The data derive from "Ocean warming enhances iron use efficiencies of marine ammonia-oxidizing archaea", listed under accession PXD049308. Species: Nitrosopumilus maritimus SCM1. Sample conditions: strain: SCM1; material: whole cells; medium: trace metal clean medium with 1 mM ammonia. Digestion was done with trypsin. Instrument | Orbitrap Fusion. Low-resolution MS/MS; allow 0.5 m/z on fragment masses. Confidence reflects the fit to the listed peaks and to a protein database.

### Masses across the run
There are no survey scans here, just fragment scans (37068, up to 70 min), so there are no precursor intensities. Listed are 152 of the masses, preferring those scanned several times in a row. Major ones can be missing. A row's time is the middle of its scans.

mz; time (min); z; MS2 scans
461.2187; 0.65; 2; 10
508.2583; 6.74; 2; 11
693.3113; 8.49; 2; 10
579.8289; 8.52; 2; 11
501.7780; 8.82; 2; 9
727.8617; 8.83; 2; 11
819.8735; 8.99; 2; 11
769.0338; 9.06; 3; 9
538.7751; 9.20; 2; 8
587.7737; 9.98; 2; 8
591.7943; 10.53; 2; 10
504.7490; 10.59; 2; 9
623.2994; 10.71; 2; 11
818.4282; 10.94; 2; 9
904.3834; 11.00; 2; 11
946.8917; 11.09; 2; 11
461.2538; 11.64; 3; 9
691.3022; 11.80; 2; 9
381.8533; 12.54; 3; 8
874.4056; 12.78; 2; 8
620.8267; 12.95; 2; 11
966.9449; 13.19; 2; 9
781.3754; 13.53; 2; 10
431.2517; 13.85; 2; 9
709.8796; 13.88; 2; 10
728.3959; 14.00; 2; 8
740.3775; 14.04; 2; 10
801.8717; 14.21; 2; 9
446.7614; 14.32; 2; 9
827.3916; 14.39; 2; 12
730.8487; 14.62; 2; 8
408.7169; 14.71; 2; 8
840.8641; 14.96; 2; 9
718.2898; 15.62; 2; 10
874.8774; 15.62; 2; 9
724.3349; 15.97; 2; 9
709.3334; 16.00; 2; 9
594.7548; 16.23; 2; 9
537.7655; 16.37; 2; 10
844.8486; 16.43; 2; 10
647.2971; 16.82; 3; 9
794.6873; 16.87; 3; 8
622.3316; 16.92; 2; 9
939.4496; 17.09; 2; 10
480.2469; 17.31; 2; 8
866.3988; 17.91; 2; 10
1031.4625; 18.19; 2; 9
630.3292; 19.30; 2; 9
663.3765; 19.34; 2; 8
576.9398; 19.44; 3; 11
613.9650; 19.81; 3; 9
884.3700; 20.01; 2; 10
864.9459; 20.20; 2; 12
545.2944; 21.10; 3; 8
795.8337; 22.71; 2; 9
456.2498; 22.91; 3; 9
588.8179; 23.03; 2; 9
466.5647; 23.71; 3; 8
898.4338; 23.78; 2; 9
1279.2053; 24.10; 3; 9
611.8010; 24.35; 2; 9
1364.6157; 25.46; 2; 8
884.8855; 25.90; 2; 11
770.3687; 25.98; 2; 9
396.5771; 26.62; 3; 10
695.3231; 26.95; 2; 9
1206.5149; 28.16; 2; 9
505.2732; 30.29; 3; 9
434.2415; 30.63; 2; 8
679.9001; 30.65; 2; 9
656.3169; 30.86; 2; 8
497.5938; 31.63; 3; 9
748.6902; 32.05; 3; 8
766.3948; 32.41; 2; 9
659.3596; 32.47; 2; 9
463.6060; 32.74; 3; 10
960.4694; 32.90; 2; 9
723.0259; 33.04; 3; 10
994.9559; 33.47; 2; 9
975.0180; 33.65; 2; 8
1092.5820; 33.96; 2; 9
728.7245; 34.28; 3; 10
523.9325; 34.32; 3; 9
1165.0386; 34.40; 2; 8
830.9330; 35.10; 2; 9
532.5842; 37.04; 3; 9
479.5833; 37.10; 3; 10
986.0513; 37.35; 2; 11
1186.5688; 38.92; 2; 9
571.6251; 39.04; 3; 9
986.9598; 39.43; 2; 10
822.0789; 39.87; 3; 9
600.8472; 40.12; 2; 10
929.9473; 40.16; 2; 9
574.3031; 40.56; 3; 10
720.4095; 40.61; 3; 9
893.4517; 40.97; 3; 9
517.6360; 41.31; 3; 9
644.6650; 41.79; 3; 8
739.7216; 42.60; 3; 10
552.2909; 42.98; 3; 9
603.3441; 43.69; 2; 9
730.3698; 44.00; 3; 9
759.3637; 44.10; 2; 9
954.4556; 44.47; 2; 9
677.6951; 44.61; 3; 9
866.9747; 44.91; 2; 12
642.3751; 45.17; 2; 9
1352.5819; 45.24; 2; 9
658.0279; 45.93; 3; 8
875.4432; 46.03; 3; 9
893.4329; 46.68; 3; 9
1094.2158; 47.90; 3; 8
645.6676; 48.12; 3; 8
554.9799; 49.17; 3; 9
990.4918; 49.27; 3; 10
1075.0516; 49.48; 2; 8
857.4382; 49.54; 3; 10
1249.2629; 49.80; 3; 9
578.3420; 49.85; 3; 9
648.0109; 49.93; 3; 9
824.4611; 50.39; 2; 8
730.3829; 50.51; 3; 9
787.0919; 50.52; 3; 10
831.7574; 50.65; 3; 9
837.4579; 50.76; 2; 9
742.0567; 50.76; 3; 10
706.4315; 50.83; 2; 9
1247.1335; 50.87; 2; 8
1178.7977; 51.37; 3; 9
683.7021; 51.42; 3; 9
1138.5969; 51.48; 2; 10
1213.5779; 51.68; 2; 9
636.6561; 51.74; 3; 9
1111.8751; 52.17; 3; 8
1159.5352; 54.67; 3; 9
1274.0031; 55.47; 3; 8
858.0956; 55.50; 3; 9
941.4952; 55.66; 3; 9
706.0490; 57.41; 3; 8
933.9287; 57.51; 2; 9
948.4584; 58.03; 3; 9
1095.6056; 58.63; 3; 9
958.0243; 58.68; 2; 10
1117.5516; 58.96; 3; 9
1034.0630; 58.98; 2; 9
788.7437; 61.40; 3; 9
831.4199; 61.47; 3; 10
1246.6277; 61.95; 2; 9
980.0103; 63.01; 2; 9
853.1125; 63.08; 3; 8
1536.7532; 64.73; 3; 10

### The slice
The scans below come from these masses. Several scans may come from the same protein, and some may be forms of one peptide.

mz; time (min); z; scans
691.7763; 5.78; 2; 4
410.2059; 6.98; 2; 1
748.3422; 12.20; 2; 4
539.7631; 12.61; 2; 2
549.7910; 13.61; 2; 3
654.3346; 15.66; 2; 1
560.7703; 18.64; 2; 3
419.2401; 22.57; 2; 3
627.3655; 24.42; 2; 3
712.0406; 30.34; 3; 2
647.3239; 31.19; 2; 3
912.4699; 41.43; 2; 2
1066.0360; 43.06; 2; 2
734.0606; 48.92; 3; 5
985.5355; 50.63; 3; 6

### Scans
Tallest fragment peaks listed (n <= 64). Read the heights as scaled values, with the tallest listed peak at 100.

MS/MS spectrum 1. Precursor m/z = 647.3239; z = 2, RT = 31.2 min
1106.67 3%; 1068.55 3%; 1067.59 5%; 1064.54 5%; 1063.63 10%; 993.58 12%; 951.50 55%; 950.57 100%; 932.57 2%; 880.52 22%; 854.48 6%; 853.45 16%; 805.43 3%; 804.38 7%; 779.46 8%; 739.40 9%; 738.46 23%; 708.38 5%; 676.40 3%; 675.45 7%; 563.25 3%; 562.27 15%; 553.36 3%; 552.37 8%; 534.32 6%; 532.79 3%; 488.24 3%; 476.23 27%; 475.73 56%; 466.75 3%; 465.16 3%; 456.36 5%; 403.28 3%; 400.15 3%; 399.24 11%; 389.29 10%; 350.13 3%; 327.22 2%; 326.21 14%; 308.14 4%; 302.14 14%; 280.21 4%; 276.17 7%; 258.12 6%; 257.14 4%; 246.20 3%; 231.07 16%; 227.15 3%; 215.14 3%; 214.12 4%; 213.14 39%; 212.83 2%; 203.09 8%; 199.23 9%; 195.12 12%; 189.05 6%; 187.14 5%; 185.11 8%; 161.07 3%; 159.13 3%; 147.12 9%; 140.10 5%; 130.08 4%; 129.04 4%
Assignment: ETLPDWYIEK
Assignment confidence: 99%
Next best: n/a
From: protein-synthesizing GTPase (Nmar_0072, A9A111)
Assignments: y1 147.12 | imm(W) 159.13 | a2 203.09 | b2-H2O 213.14 | b2 231.07 | y2-H2O 258.12 | y2 276.17 | b3-H2O 326.21 | y3 389.29 | y7++ 475.73 | y4-H2O 534.32 | y4 552.37 | y4 M+1 553.36 | y5 738.46 | y5 M+1 739.40 | y6 853.45 | y6 M+1 854.48 | y7-H2O 932.57 | y7 950.57 | y7 M+1 951.50 | y8 1063.63 | y8 M+1 1064.54

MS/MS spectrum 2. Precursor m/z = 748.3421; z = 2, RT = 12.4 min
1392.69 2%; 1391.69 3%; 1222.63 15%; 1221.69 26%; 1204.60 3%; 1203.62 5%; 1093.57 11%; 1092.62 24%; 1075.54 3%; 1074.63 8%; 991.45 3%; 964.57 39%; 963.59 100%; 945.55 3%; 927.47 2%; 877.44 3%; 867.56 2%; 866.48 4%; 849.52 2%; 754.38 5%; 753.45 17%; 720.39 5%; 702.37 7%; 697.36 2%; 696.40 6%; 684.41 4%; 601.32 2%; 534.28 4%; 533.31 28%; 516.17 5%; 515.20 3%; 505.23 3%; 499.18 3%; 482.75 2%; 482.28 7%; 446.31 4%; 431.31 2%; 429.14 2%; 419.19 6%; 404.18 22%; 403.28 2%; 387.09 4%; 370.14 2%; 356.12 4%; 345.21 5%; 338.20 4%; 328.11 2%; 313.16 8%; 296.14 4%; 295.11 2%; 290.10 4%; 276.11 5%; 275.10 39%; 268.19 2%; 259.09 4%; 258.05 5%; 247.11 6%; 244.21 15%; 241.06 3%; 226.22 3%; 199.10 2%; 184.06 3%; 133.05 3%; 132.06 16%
Assignment: NC[Carbamidomethyl]EEPLGYSTTPK
Assignment confidence: 99%
Next best: n/a
From: protein-synthesizing GTPase (Nmar_0072, A9A111)
Assignments: y2-H2O 226.22 | y2 244.21 | a2 247.11 | b2-NH3 258.05 | b2 275.10 | y3 345.21 | b3-NH3 387.09 | b3 404.18 | y4 446.31 | y9++ 482.28 | a4 505.23 | b4-H2O 515.20 | b4-NH3 516.17 | y5 or b4 533.31 | y6 696.40 | y6 M+1 697.36 | y7 753.45 | y7 M+1 754.38 | y8-NH3 849.52 | y8 866.48 | y8 M+1 867.56 | y9 963.59 | y9 M+1 964.57 | y10-H2O 1074.63 | y10 1092.62 | y10 M+1 1093.57 | y11-H2O 1203.62 | y11 1221.69 | y11 M+1 1222.63

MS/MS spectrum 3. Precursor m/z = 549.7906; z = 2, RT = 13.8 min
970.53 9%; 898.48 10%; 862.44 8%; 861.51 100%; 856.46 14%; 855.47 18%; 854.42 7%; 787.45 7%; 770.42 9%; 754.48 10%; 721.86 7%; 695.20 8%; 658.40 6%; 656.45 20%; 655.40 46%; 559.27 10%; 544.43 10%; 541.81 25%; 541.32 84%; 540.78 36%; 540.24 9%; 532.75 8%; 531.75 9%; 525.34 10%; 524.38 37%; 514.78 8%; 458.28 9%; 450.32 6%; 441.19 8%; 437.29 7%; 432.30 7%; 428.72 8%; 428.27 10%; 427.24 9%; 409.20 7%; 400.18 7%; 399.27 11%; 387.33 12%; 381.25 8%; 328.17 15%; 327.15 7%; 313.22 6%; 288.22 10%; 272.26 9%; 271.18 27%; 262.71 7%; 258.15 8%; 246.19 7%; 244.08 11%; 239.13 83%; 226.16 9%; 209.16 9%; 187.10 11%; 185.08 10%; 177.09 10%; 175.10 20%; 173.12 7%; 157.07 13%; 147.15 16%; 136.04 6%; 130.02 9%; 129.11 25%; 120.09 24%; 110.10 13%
Assignment: QDTVMHVLR
Assignment confidence: 99%
Next best: n/a
From: protein-synthesizing GTPase (Nmar_0072, A9A111)
Assignments: imm(H) 110.10 | y1-H2O 157.07 | y1 175.10 | b2-H2O 226.16 | b2 244.08 | y4++ 262.71 | y2-NH3 271.18 | y2 288.22 | b3-H2O 327.15 | b3-NH3 328.17 | y3 387.33 | b4-NH3 427.24 | y7++ 428.27 | y4 524.38 | y4 M+1 525.34 | p-H2O++ 540.78 | y5 655.40 | y5 M+1 656.45 | b6-NH3 695.20 | y6 754.48 | y7 855.47 | y8 970.53

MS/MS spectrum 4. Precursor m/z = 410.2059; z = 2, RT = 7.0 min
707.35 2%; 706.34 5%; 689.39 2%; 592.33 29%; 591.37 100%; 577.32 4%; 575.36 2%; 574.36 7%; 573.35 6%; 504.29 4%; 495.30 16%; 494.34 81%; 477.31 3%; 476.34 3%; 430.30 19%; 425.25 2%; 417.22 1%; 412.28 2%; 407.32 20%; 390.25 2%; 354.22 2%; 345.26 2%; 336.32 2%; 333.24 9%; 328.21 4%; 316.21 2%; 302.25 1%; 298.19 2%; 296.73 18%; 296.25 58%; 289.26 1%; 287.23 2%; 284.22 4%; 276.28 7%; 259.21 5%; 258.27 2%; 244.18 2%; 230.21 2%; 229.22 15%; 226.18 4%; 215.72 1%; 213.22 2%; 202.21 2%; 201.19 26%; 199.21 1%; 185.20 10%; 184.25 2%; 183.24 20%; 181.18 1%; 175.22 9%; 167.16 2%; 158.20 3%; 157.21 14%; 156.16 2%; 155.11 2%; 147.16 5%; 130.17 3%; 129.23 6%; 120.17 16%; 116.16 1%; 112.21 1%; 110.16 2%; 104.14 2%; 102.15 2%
Assignment: LDPSMTR
Assignment confidence: 99%
Next best: n/a
From: protein-synthesizing GTPase (Nmar_0072, A9A111)
Assignments: y1-H2O 157.21 | y1 175.22 | a2 201.19 | b2 229.22 | y2-H2O 258.27 | y2-NH3 259.21 | y2 276.28 | y5++ 296.25 | a3 298.19 | y3 407.32 | y4-H2O 476.34 | y4 494.34 | y4 M+1 495.30 | y5-H2O 573.35 | y5-NH3 574.36 | y5-NH3 M+1 575.36 | y5 591.37 | y5 M+1 592.33 | y6-NH3 689.39 | y6 706.34 | y6 M+1 707.35

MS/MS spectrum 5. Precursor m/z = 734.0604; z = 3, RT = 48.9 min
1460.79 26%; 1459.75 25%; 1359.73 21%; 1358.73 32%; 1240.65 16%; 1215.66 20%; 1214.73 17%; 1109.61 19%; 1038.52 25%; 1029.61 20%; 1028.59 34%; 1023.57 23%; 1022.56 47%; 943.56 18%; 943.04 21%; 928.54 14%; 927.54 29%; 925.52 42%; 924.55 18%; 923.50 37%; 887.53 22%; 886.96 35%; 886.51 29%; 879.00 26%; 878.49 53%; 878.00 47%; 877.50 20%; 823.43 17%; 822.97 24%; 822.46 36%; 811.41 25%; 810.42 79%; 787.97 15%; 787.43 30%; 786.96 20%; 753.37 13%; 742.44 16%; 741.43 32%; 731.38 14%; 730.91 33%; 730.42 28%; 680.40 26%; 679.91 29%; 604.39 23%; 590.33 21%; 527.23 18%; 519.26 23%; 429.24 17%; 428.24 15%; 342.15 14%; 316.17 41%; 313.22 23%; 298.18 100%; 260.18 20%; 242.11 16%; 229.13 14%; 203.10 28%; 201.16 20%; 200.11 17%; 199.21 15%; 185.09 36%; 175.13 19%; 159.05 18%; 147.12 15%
Assignment: TTLIQALTGSWTSVHSQELK
Assignment confidence: 99%
Next best: n/a
From: protein-synthesizing GTPase (Nmar_0072, A9A111)
Assignments: y1 147.12 | imm(W) 159.05 | a2 175.13 | b2-H2O 185.09 | b2 203.10 | y2 260.18 | b3-H2O 298.18 | b3 316.17 | b4 429.24 | y5 604.39 | y12++ 679.91 | y13++ or b14++ 730.42 | y6 741.43 | y6 M+1 742.44 | y14++ 786.96 | y15++ 822.46 | y16-H2O++ 877.50 | y16++ 886.51 | y8 927.54 | y8 M+1 928.54 | y17++ 943.04 | y9 1028.59 | y9 M+1 1029.61 | y10 1214.73 | y12 1358.73 | y12 M+1 1359.73 | y13 1459.75 | y13 M+1 1460.79

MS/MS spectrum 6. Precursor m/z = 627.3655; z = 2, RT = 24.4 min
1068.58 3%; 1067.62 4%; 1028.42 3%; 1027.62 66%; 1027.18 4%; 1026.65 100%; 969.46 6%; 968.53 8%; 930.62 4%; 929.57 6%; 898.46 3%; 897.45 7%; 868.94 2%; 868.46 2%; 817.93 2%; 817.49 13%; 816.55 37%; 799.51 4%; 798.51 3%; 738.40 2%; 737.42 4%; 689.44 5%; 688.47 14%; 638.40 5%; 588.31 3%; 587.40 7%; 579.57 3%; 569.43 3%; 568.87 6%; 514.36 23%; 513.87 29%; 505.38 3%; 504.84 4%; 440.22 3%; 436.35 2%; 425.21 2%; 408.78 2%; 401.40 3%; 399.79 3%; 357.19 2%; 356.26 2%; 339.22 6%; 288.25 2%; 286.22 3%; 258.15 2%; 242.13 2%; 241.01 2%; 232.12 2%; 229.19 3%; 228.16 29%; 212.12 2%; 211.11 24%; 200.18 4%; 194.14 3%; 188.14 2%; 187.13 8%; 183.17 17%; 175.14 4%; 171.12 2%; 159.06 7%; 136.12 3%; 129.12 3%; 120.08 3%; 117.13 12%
Assignment: VQPIQTGELLR
Assignment confidence: 99%
Next best: n/a
From: protein-synthesizing GTPase (Nmar_0072, A9A111)
Assignments: y1 175.14 | a2 200.18 | b2-NH3 211.11 | b2 228.16 | y2 288.25 | y3 401.40 | y9++ 513.87 | y5-H2O 569.43 | y5 587.40 | y5 M+1 588.31 | y6 688.47 | y6 M+1 689.44 | y7-H2O 798.51 | y7-NH3 799.51 | y7 816.55 | y7 M+1 817.49 | y8 929.57 | y8 M+1 930.62 | y9 1026.65

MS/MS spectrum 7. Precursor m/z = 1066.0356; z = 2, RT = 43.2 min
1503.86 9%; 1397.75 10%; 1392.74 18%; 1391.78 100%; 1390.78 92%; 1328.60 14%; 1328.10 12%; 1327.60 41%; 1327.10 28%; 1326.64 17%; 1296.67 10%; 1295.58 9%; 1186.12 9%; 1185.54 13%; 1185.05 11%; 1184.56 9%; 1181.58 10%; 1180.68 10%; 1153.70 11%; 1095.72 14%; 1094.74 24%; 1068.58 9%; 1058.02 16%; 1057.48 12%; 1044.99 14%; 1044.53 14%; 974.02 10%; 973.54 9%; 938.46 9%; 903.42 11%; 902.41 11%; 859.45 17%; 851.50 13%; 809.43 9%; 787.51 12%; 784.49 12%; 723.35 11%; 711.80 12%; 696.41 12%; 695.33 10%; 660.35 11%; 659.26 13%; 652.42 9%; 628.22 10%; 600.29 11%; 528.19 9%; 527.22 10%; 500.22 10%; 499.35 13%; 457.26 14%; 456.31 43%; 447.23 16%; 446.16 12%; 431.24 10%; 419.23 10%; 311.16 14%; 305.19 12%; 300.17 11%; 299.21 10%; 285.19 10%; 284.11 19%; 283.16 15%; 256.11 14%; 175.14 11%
Assignment: FYTDTLPLIEENYINTGK
Assignment confidence: 99%
Next best: n/a
From: DSBA oxidoreductase (Nmar_1658, A9A1N9)
Assignments: a2 283.16 | y3 305.19 | b2 311.16 | y4 419.23 | a4 499.35 | b4 527.22 | a5 600.29 | b5 628.22 | y6 695.33 | b6-H2O 723.35 | y7 809.43 | y8 938.46 | y10 1180.68 | y12 1390.78 | y12 M+1 1391.78 | y13 1503.86

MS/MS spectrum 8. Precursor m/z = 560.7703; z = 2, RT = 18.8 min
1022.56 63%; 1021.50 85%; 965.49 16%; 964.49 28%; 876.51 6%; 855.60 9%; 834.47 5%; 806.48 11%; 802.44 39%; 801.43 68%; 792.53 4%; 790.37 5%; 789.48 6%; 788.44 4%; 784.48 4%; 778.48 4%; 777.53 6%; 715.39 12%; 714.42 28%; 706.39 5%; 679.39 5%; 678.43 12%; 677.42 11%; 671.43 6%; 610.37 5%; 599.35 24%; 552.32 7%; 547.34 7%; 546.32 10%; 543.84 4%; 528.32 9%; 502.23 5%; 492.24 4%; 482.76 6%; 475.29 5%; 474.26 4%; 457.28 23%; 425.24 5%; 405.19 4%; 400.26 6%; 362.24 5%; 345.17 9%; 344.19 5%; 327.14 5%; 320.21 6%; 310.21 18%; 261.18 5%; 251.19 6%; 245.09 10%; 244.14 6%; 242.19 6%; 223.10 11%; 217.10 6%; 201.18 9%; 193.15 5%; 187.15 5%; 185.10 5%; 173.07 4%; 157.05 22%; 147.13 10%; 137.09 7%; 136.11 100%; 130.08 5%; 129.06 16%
Assignment: VGYSDAAFYK
Assignment confidence: 99%
Next best: n/a
From: protein-synthesizing GTPase (Nmar_0072, A9A111)
Assignments: a2 or y1-H2O 129.06 | imm(Y) 136.11 | y1 147.13 | b2 157.05 | y2 310.21 | b3 320.21 | y3 457.28 | y8++ 482.76 | y4 528.32 | y5 599.35 | y6 714.42 | y6 M+1 715.39 | y7-NH3 784.48 | y7 801.43 | y7 M+1 802.44 | y8 964.49 | y8 M+1 965.49 | y9 1021.50 | y9 M+1 1022.56

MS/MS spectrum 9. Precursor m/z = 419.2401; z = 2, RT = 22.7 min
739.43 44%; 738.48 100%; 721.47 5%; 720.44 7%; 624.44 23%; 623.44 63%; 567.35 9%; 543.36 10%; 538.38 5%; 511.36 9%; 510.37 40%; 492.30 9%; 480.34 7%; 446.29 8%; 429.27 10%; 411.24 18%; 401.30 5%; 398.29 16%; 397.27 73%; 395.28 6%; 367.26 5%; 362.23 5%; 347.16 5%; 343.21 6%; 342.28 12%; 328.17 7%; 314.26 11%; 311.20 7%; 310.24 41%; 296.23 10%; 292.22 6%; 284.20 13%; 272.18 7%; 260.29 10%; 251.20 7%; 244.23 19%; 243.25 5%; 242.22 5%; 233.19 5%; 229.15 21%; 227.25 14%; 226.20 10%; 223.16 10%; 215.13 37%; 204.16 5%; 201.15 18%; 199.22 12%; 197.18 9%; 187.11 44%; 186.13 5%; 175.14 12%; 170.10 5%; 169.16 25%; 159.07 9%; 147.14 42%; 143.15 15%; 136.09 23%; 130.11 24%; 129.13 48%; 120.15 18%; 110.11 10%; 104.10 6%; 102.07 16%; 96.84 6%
Assignment: VDLLSYK
Assignment confidence: 99%
Next best: n/a
From: protein-synthesizing GTPase (Nmar_0072, A9A111)
Assignments: y1-H2O 129.13 | imm(Y) 136.09 | y1 147.14 | a2 187.11 | b2-H2O 197.18 | b2 215.13 | y2-H2O 292.22 | y2 310.24 | b3 328.17 | y3 397.27 | y3 M+1 398.29 | y4-H2O 492.30 | y4 510.37 | y4 M+1 511.36 | y5 623.44 | y5 M+1 624.44 | y6-H2O 720.44 | y6 738.48 | y6 M+1 739.43

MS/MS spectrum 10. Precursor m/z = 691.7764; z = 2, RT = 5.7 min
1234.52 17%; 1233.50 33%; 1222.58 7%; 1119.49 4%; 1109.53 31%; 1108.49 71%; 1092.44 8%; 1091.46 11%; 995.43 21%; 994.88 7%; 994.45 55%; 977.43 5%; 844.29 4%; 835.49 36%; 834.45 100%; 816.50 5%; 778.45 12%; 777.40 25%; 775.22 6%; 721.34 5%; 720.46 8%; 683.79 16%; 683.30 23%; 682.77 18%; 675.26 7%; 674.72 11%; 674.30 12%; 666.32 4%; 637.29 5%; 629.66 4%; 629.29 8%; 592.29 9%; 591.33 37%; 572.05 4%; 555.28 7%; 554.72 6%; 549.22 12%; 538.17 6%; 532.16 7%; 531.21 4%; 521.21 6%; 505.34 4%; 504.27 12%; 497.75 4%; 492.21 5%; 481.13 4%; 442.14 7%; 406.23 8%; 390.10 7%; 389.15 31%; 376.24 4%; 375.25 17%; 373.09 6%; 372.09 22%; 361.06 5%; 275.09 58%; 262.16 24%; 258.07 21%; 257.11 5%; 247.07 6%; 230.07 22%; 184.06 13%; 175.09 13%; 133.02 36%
Assignment: C[Carbamidomethyl]NNC[Carbamidomethyl]GGESELSR
Assignment confidence: 99%
Next best: n/a
From: protein-synthesizing GTPase (Nmar_0072, A9A111)
Assignments: a1 133.02 | y1 175.09 | a2 247.07 | b2-H2O 257.11 | b2-NH3 258.07 | y2 262.16 | b2 275.09 | a3 361.06 | b3-NH3 372.09 | b3-NH3 M+1 373.09 | y3 375.25 | y3 M+1 376.24 | b3 389.15 | b3 M+1 390.10 | y9++ 497.75 | y4 504.27 | y4 M+1 505.34 | a4 521.21 | b4-H2O 531.21 | b4-NH3 532.16 | b4 549.22 | y10++ 554.72 | y5 591.33 | y5 M+1 592.29 | p-H2O++ 682.77 | y6 720.46 | b7-NH3 775.22 | y7 777.40 | y7 M+1 778.45 | y8-H2O 816.50 | y8 834.45 | y8 M+1 835.49 | y9-NH3 977.43 | y9 994.45 | y10-NH3 1091.46 | y10-NH3 M+1 1092.44 | y10 1108.49 | y10 M+1 1109.53 | y11 1222.58

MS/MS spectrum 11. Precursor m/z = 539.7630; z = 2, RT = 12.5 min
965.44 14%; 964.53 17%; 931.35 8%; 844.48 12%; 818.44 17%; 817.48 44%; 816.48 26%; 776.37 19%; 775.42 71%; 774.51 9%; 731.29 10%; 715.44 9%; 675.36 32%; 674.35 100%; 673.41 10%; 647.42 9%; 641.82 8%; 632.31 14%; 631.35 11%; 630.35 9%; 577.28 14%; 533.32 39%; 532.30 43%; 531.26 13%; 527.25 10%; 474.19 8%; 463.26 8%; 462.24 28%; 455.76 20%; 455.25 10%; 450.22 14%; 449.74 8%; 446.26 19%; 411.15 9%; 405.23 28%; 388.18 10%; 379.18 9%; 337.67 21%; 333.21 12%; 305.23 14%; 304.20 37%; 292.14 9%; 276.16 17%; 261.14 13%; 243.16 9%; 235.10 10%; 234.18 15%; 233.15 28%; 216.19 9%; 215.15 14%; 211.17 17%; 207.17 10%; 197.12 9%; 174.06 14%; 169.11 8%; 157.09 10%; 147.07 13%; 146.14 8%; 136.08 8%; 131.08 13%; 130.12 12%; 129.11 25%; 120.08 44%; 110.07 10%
Assignment: MESKENVNK
Assignment confidence: 65%
Next best: n/a
From: DSBA oxidoreductase (Nmar_1658, A9A1N9), if the peptide is right
Assignments: y1-H2O 129.11 | y1 147.07 | a2 233.15 | b2-H2O or y2-H2O 243.16 | y2 or b2 261.14 | y4 474.19 | y6 731.29

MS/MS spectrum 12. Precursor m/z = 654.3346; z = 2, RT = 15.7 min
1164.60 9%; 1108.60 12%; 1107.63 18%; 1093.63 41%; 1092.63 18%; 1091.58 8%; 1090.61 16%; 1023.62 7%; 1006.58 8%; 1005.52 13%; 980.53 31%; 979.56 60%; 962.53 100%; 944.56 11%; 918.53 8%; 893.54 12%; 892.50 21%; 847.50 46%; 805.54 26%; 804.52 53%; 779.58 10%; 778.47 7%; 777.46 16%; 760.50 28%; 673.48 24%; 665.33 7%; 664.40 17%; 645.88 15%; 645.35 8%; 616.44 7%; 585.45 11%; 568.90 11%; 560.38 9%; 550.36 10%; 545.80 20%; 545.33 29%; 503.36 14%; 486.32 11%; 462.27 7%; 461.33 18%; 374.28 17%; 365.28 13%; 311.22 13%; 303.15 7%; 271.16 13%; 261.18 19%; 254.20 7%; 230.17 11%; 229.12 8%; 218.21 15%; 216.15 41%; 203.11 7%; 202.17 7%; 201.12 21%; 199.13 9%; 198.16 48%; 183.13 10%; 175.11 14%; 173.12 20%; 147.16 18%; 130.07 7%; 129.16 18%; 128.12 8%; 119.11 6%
Assignment: VTQSDLNNAFAK
Assignment confidence: 99%
Next best: n/a
From: DSBA oxidoreductase (Nmar_1658, A9A1N9)
Assignments: y1-H2O 129.16 | y1 147.16 | a2 173.12 | b2-H2O 183.13 | b2 201.12 | y2 218.21 | b3-H2O 311.22 | y3 365.28 | a5 503.36 | y5 550.36 | a6 616.44 | p-H2O++ 645.35 | y6 664.40 | y6 M+1 665.33 | y7 777.46 | y7 M+1 778.47 | y8 892.50 | y8 M+1 893.54 | y9-NH3 962.53 | y9 979.56 | y9 M+1 980.53 | b10 1090.61 | b10 M+1 1091.58 | y10 1107.63 | y10 M+1 1108.60

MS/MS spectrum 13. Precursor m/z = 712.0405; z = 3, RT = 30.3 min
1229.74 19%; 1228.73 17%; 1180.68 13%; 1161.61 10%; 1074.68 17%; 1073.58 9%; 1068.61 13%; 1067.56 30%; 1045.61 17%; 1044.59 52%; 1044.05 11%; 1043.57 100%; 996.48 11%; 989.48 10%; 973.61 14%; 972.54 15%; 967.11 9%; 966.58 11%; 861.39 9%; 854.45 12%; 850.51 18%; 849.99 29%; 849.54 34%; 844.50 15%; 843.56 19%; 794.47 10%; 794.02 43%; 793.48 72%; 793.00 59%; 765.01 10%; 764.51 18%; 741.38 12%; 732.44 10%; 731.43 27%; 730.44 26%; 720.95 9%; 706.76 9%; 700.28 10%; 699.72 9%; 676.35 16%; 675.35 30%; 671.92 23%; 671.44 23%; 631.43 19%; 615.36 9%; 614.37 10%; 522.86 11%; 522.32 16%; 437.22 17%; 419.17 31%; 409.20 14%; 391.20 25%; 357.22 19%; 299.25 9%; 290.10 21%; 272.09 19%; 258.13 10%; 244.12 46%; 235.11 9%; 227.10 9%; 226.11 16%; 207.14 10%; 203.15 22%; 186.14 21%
Assignment: SDSFIGSVIGKPGTLPENSTK
Assignment confidence: 99%
Next best: n/a
From: protein-synthesizing GTPase (Nmar_0072, A9A111)
Assignments: b2 203.15 | b3-H2O 272.09 | b3 290.10 | a4 409.20 | b4-H2O 419.17 | b4 437.22 | y10++ or a5 522.32 | y13++ 671.44 | y6 675.35 | y14++ 720.95 | b15++ 730.44 | y15++ 764.51 | y16++ 793.00 | b17++ 843.56 | y17++ 849.54 | y19++ 966.58 | y10 1043.57 | b11-H2O 1073.58 | y12 1228.73

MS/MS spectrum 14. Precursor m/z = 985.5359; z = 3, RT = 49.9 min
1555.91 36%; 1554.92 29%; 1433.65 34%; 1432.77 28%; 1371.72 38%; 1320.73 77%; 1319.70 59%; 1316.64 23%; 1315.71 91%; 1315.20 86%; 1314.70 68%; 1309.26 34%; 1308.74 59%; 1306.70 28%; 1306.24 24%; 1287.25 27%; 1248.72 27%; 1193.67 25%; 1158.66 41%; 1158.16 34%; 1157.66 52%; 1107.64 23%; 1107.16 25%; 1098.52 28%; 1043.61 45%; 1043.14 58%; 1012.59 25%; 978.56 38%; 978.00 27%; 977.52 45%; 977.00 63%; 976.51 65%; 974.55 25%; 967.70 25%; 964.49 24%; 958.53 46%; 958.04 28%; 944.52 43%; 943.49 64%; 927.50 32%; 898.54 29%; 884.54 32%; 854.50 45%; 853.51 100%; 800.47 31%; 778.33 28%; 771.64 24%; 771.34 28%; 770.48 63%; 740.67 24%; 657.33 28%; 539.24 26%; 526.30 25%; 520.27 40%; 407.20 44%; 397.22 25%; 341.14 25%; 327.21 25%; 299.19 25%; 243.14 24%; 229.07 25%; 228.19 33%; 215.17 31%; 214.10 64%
Assignment: GGVIGGSLTQGIFNVGDEIEIKPGILNEK
Assignment confidence: 90%
Next best: n/a
From: protein-synthesizing GTPase (Nmar_0072, A9A111)
Assignments: b3 214.10 | a4 299.19 | b4 327.21 | y7 770.48 | y7 M+1 771.34 | y14++ or b17-H2O++ 778.33 | y16++ 884.54 | y8 898.54 | b11 927.50 | y17++ 958.04 | a12 1012.59 | y19++ 1043.14 | y20++ 1107.16 | y21++ 1157.66 | y23-H2O++ 1248.72 | y25++ 1314.70 | y26++ 1371.72 | y14 1554.92

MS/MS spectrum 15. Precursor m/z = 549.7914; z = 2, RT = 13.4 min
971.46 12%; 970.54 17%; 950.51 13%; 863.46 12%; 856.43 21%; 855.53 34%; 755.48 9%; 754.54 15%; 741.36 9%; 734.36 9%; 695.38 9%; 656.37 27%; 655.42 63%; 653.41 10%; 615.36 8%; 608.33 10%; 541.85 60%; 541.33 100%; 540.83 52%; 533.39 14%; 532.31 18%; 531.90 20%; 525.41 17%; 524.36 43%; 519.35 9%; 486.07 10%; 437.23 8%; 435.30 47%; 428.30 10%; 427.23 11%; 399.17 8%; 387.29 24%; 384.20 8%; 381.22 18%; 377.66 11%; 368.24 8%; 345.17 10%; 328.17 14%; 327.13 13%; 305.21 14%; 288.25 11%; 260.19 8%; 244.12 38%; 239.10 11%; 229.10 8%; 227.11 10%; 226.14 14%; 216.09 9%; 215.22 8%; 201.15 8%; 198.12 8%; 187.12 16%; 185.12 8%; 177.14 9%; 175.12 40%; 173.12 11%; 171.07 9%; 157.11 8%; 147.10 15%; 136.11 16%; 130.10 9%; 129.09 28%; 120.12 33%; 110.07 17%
The same precursor as scan 3 and at about the same time. Shared peaks include that scan's y1, y2, y3, y4, y5, y6, y7 and y8.
Assignment: QDTVMHVLR
Assignment confidence: 99%
Next best: n/a
From: protein-synthesizing GTPase (Nmar_0072, A9A111)
Assignments: imm(H) 110.07 | y1-H2O 157.11 | y1 175.12 | a2 216.09 | b2-H2O 226.14 | b2 244.12 | y2 288.25 | b3-H2O 327.13 | b3-NH3 328.17 | b3 345.17 | y3 387.29 | b4-NH3 427.23 | y4 524.36 | y4 M+1 525.41 | p-H2O++ 540.83 | y5 655.42 | y5 M+1 656.37 | b6-NH3 695.38 | y6 754.54 | y6 M+1 755.48 | y7 855.53 | y7 M+1 856.43 | y8 970.54 | y8 M+1 971.46

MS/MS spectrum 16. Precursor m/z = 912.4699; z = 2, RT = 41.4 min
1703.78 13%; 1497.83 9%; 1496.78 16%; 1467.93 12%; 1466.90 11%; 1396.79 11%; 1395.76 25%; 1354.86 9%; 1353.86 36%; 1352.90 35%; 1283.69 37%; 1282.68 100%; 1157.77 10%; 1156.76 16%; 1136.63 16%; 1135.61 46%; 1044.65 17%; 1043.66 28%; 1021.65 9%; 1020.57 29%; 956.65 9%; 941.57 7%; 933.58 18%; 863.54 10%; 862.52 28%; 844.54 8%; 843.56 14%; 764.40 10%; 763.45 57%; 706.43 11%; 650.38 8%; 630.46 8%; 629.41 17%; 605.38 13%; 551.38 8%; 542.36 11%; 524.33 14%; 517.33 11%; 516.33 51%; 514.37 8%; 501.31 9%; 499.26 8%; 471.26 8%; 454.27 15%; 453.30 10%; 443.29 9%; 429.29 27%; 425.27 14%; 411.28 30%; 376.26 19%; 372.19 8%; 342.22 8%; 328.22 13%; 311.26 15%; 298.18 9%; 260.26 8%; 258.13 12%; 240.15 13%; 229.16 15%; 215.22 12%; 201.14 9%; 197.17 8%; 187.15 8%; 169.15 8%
Assignment: LDVTLFDSAVGTTEDIK
Assignment confidence: 99%
Next best: n/a
From: protein-synthesizing GTPase (Nmar_0072, A9A111)
Assignments: a2 201.14 | b2 229.16 | y2 260.26 | b3 328.22 | b4-H2O 411.28 | b4 429.29 | a5 514.37 | b5-H2O 524.33 | b5 542.36 | y5 605.38 | y6 706.43 | y7 763.45 | y7 M+1 764.40 | y8 862.52 | y8 M+1 863.54 | y9 933.58 | y10 1020.57 | y10 M+1 1021.65 | b10-H2O 1043.66 | b10-H2O M+1 1044.65 | y11 1135.61 | y11 M+1 1136.63 | y12 1282.68 | y12 M+1 1283.69 | y13 1395.76 | y13 M+1 1396.79 | y14 1496.78 | y14 M+1 1497.83

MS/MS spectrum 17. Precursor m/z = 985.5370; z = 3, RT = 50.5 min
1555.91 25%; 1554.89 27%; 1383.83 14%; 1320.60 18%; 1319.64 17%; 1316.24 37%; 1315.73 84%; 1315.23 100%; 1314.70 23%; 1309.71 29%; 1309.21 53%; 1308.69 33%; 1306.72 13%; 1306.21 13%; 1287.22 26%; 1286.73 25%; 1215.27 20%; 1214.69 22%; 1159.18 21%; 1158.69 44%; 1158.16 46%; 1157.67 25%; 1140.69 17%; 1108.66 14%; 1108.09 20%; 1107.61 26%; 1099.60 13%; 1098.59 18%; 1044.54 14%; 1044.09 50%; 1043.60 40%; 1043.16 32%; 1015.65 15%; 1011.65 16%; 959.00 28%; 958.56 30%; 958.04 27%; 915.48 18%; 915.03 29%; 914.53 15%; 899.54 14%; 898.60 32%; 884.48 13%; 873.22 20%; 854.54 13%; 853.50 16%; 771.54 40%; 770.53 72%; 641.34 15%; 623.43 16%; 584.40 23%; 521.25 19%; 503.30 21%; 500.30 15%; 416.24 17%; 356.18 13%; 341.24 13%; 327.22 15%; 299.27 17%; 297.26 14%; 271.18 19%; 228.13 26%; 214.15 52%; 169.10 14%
The same precursor as scan 14. The peaks in common include scan 14's y7, y8, y14, y16++, y17++, y19++, y21++ and y25++.
Assignment: GGVIGGSLTQGIFNVGDEIEIKPGILNEK
Assignment confidence: 90%
Next best: n/a
From: protein-synthesizing GTPase (Nmar_0072, A9A111)
Assignments: b3 214.15 | a4 299.27 | b4 327.22 | a5 356.18 | a7 500.30 | y4 503.30 | b8-H2O 623.43 | b8 641.34 | y7 770.53 | y7 M+1 771.54 | b10-NH3 853.50 | y16++ 884.48 | y8 898.60 | y8 M+1 899.54 | y17++ 958.04 | y9 1011.65 | y19++ 1043.16 | y10 1140.69 | y21++ 1157.67 | y25++ 1314.70 | y14 1554.89 | y14 M+1 1555.91

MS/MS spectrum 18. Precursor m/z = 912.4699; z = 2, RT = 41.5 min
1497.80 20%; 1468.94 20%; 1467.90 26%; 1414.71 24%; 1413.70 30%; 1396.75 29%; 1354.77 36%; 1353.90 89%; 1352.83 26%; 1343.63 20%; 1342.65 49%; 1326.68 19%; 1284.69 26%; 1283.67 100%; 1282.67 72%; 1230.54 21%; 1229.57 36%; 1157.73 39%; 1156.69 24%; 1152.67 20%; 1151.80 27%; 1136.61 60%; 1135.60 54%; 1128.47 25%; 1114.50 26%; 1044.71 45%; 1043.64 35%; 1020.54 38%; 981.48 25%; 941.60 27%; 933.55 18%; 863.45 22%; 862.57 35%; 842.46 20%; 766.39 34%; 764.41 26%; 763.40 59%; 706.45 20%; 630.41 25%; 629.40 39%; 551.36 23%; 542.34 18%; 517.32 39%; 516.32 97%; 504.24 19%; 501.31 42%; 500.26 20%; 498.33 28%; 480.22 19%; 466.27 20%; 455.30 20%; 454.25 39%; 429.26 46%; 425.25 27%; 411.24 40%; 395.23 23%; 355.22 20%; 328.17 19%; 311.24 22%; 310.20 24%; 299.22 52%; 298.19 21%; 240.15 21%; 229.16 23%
Same precursor as scan 16 and at about the same time. Recurring here: that scan's b5, y6, y7, y8, y9, y10, y11 and y12.
Assignment: LDVTLFDSAVGTTEDIK
Assignment confidence: 99%
Next best: n/a
From: protein-synthesizing GTPase (Nmar_0072, A9A111)
Assignments: b2 229.16 | b3-H2O 310.20 | b3 328.17 | b4-H2O 411.24 | b4 429.26 | y4 504.24 | b5 542.34 | y6 706.45 | y7 763.40 | y7 M+1 764.41 | y8 862.57 | y8 M+1 863.45 | y9 933.55 | y10 1020.54 | y11 1135.60 | y12 1282.67

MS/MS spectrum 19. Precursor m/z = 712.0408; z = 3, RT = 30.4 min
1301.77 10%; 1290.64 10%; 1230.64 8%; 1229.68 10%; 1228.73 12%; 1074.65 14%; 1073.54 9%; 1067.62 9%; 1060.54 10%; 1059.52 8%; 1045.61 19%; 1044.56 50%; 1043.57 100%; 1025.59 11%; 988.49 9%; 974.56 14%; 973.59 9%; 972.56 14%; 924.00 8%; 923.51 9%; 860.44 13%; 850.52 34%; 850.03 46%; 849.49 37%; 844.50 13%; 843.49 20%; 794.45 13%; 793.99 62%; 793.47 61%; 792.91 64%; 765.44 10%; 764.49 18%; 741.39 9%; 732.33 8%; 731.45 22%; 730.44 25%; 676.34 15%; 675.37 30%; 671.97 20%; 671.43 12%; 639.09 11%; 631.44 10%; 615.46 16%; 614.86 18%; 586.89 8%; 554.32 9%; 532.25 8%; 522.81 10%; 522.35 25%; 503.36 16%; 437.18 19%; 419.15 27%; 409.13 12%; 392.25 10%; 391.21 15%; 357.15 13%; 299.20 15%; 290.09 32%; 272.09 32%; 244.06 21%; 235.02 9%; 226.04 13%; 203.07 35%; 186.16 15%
The same precursor as scan 13 and at about the same time. The peaks in common include that scan's b17++, y6, y10, y12, y13++, y15++, y16++ and y17++.
Assignment: SDSFIGSVIGKPGTLPENSTK
Assignment confidence: 99%
Next best: n/a
From: protein-synthesizing GTPase (Nmar_0072, A9A111)
Assignments: b2 203.07 | b3-H2O 272.09 | b3 290.09 | b4-H2O 419.15 | b4 437.18 | y10++ 522.35 | b5-H2O 532.25 | y13++ 671.43 | y6 675.37 | b15++ 730.44 | y15++ 764.49 | y16++ 792.91 | b17++ 843.49 | y17++ 849.49 | y10 1043.57 | y10 M+1 1044.56 | b11-H2O 1073.54 | y12 1228.73 | y12 M+1 1229.68

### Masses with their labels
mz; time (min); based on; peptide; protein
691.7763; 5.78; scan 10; C[Carbamidomethyl]NNC[Carbamidomethyl]GGESELSR; protein-synthesizing GTPase (A9A111)
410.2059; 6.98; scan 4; LDPSMTR; protein-synthesizing GTPase (A9A111)
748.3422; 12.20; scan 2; NC[Carbamidomethyl]EEPLGYSTTPK; protein-synthesizing GTPase (A9A111)
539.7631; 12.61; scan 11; MESKENVNK (uncertain); DSBA oxidoreductase (A9A1N9), if the peptide is right
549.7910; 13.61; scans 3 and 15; QDTVMHVLR; protein-synthesizing GTPase (A9A111)
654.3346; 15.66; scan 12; VTQSDLNNAFAK; DSBA oxidoreductase (A9A1N9)
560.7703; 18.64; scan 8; VGYSDAAFYK; protein-synthesizing GTPase (A9A111)
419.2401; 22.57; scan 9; VDLLSYK; protein-synthesizing GTPase (A9A111)
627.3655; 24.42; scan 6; VQPIQTGELLR; protein-synthesizing GTPase (A9A111)
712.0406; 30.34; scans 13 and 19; SDSFIGSVIGKPGTLPENSTK; protein-synthesizing GTPase (A9A111)
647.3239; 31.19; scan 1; ETLPDWYIEK; protein-synthesizing GTPase (A9A111)
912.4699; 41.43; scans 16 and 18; LDVTLFDSAVGTTEDIK; protein-synthesizing GTPase (A9A111)
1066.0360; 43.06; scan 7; FYTDTLPLIEENYINTGK; DSBA oxidoreductase (A9A1N9)
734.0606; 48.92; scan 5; TTLIQALTGSWTSVHSQELK; protein-synthesizing GTPase (A9A111)
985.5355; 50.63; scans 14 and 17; GGVIGGSLTQGIFNVGDEIEIKPGILNEK; protein-synthesizing GTPase (A9A111)

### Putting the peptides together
- Scans 1, 2, 3, 4, 5, 6, 8, 9, 10, 13, 14, 15, 16, 17, 18 and 19: 12 peptides of protein-synthesizing GTPase (Nmar_0072, A9A111). These scans cover residues 5-14, 34-53, 60-69, 72-96, 160-166, 220-228, 244-272, 308-335 and 338-365 of its 420 residues.
- Scans 7 and 12: 2 peptides of DSBA oxidoreductase (Nmar_1658, A9A1N9). These scans cover residues 47-58 and 111-128 of its 263 residues. Scan 11 may belong here too.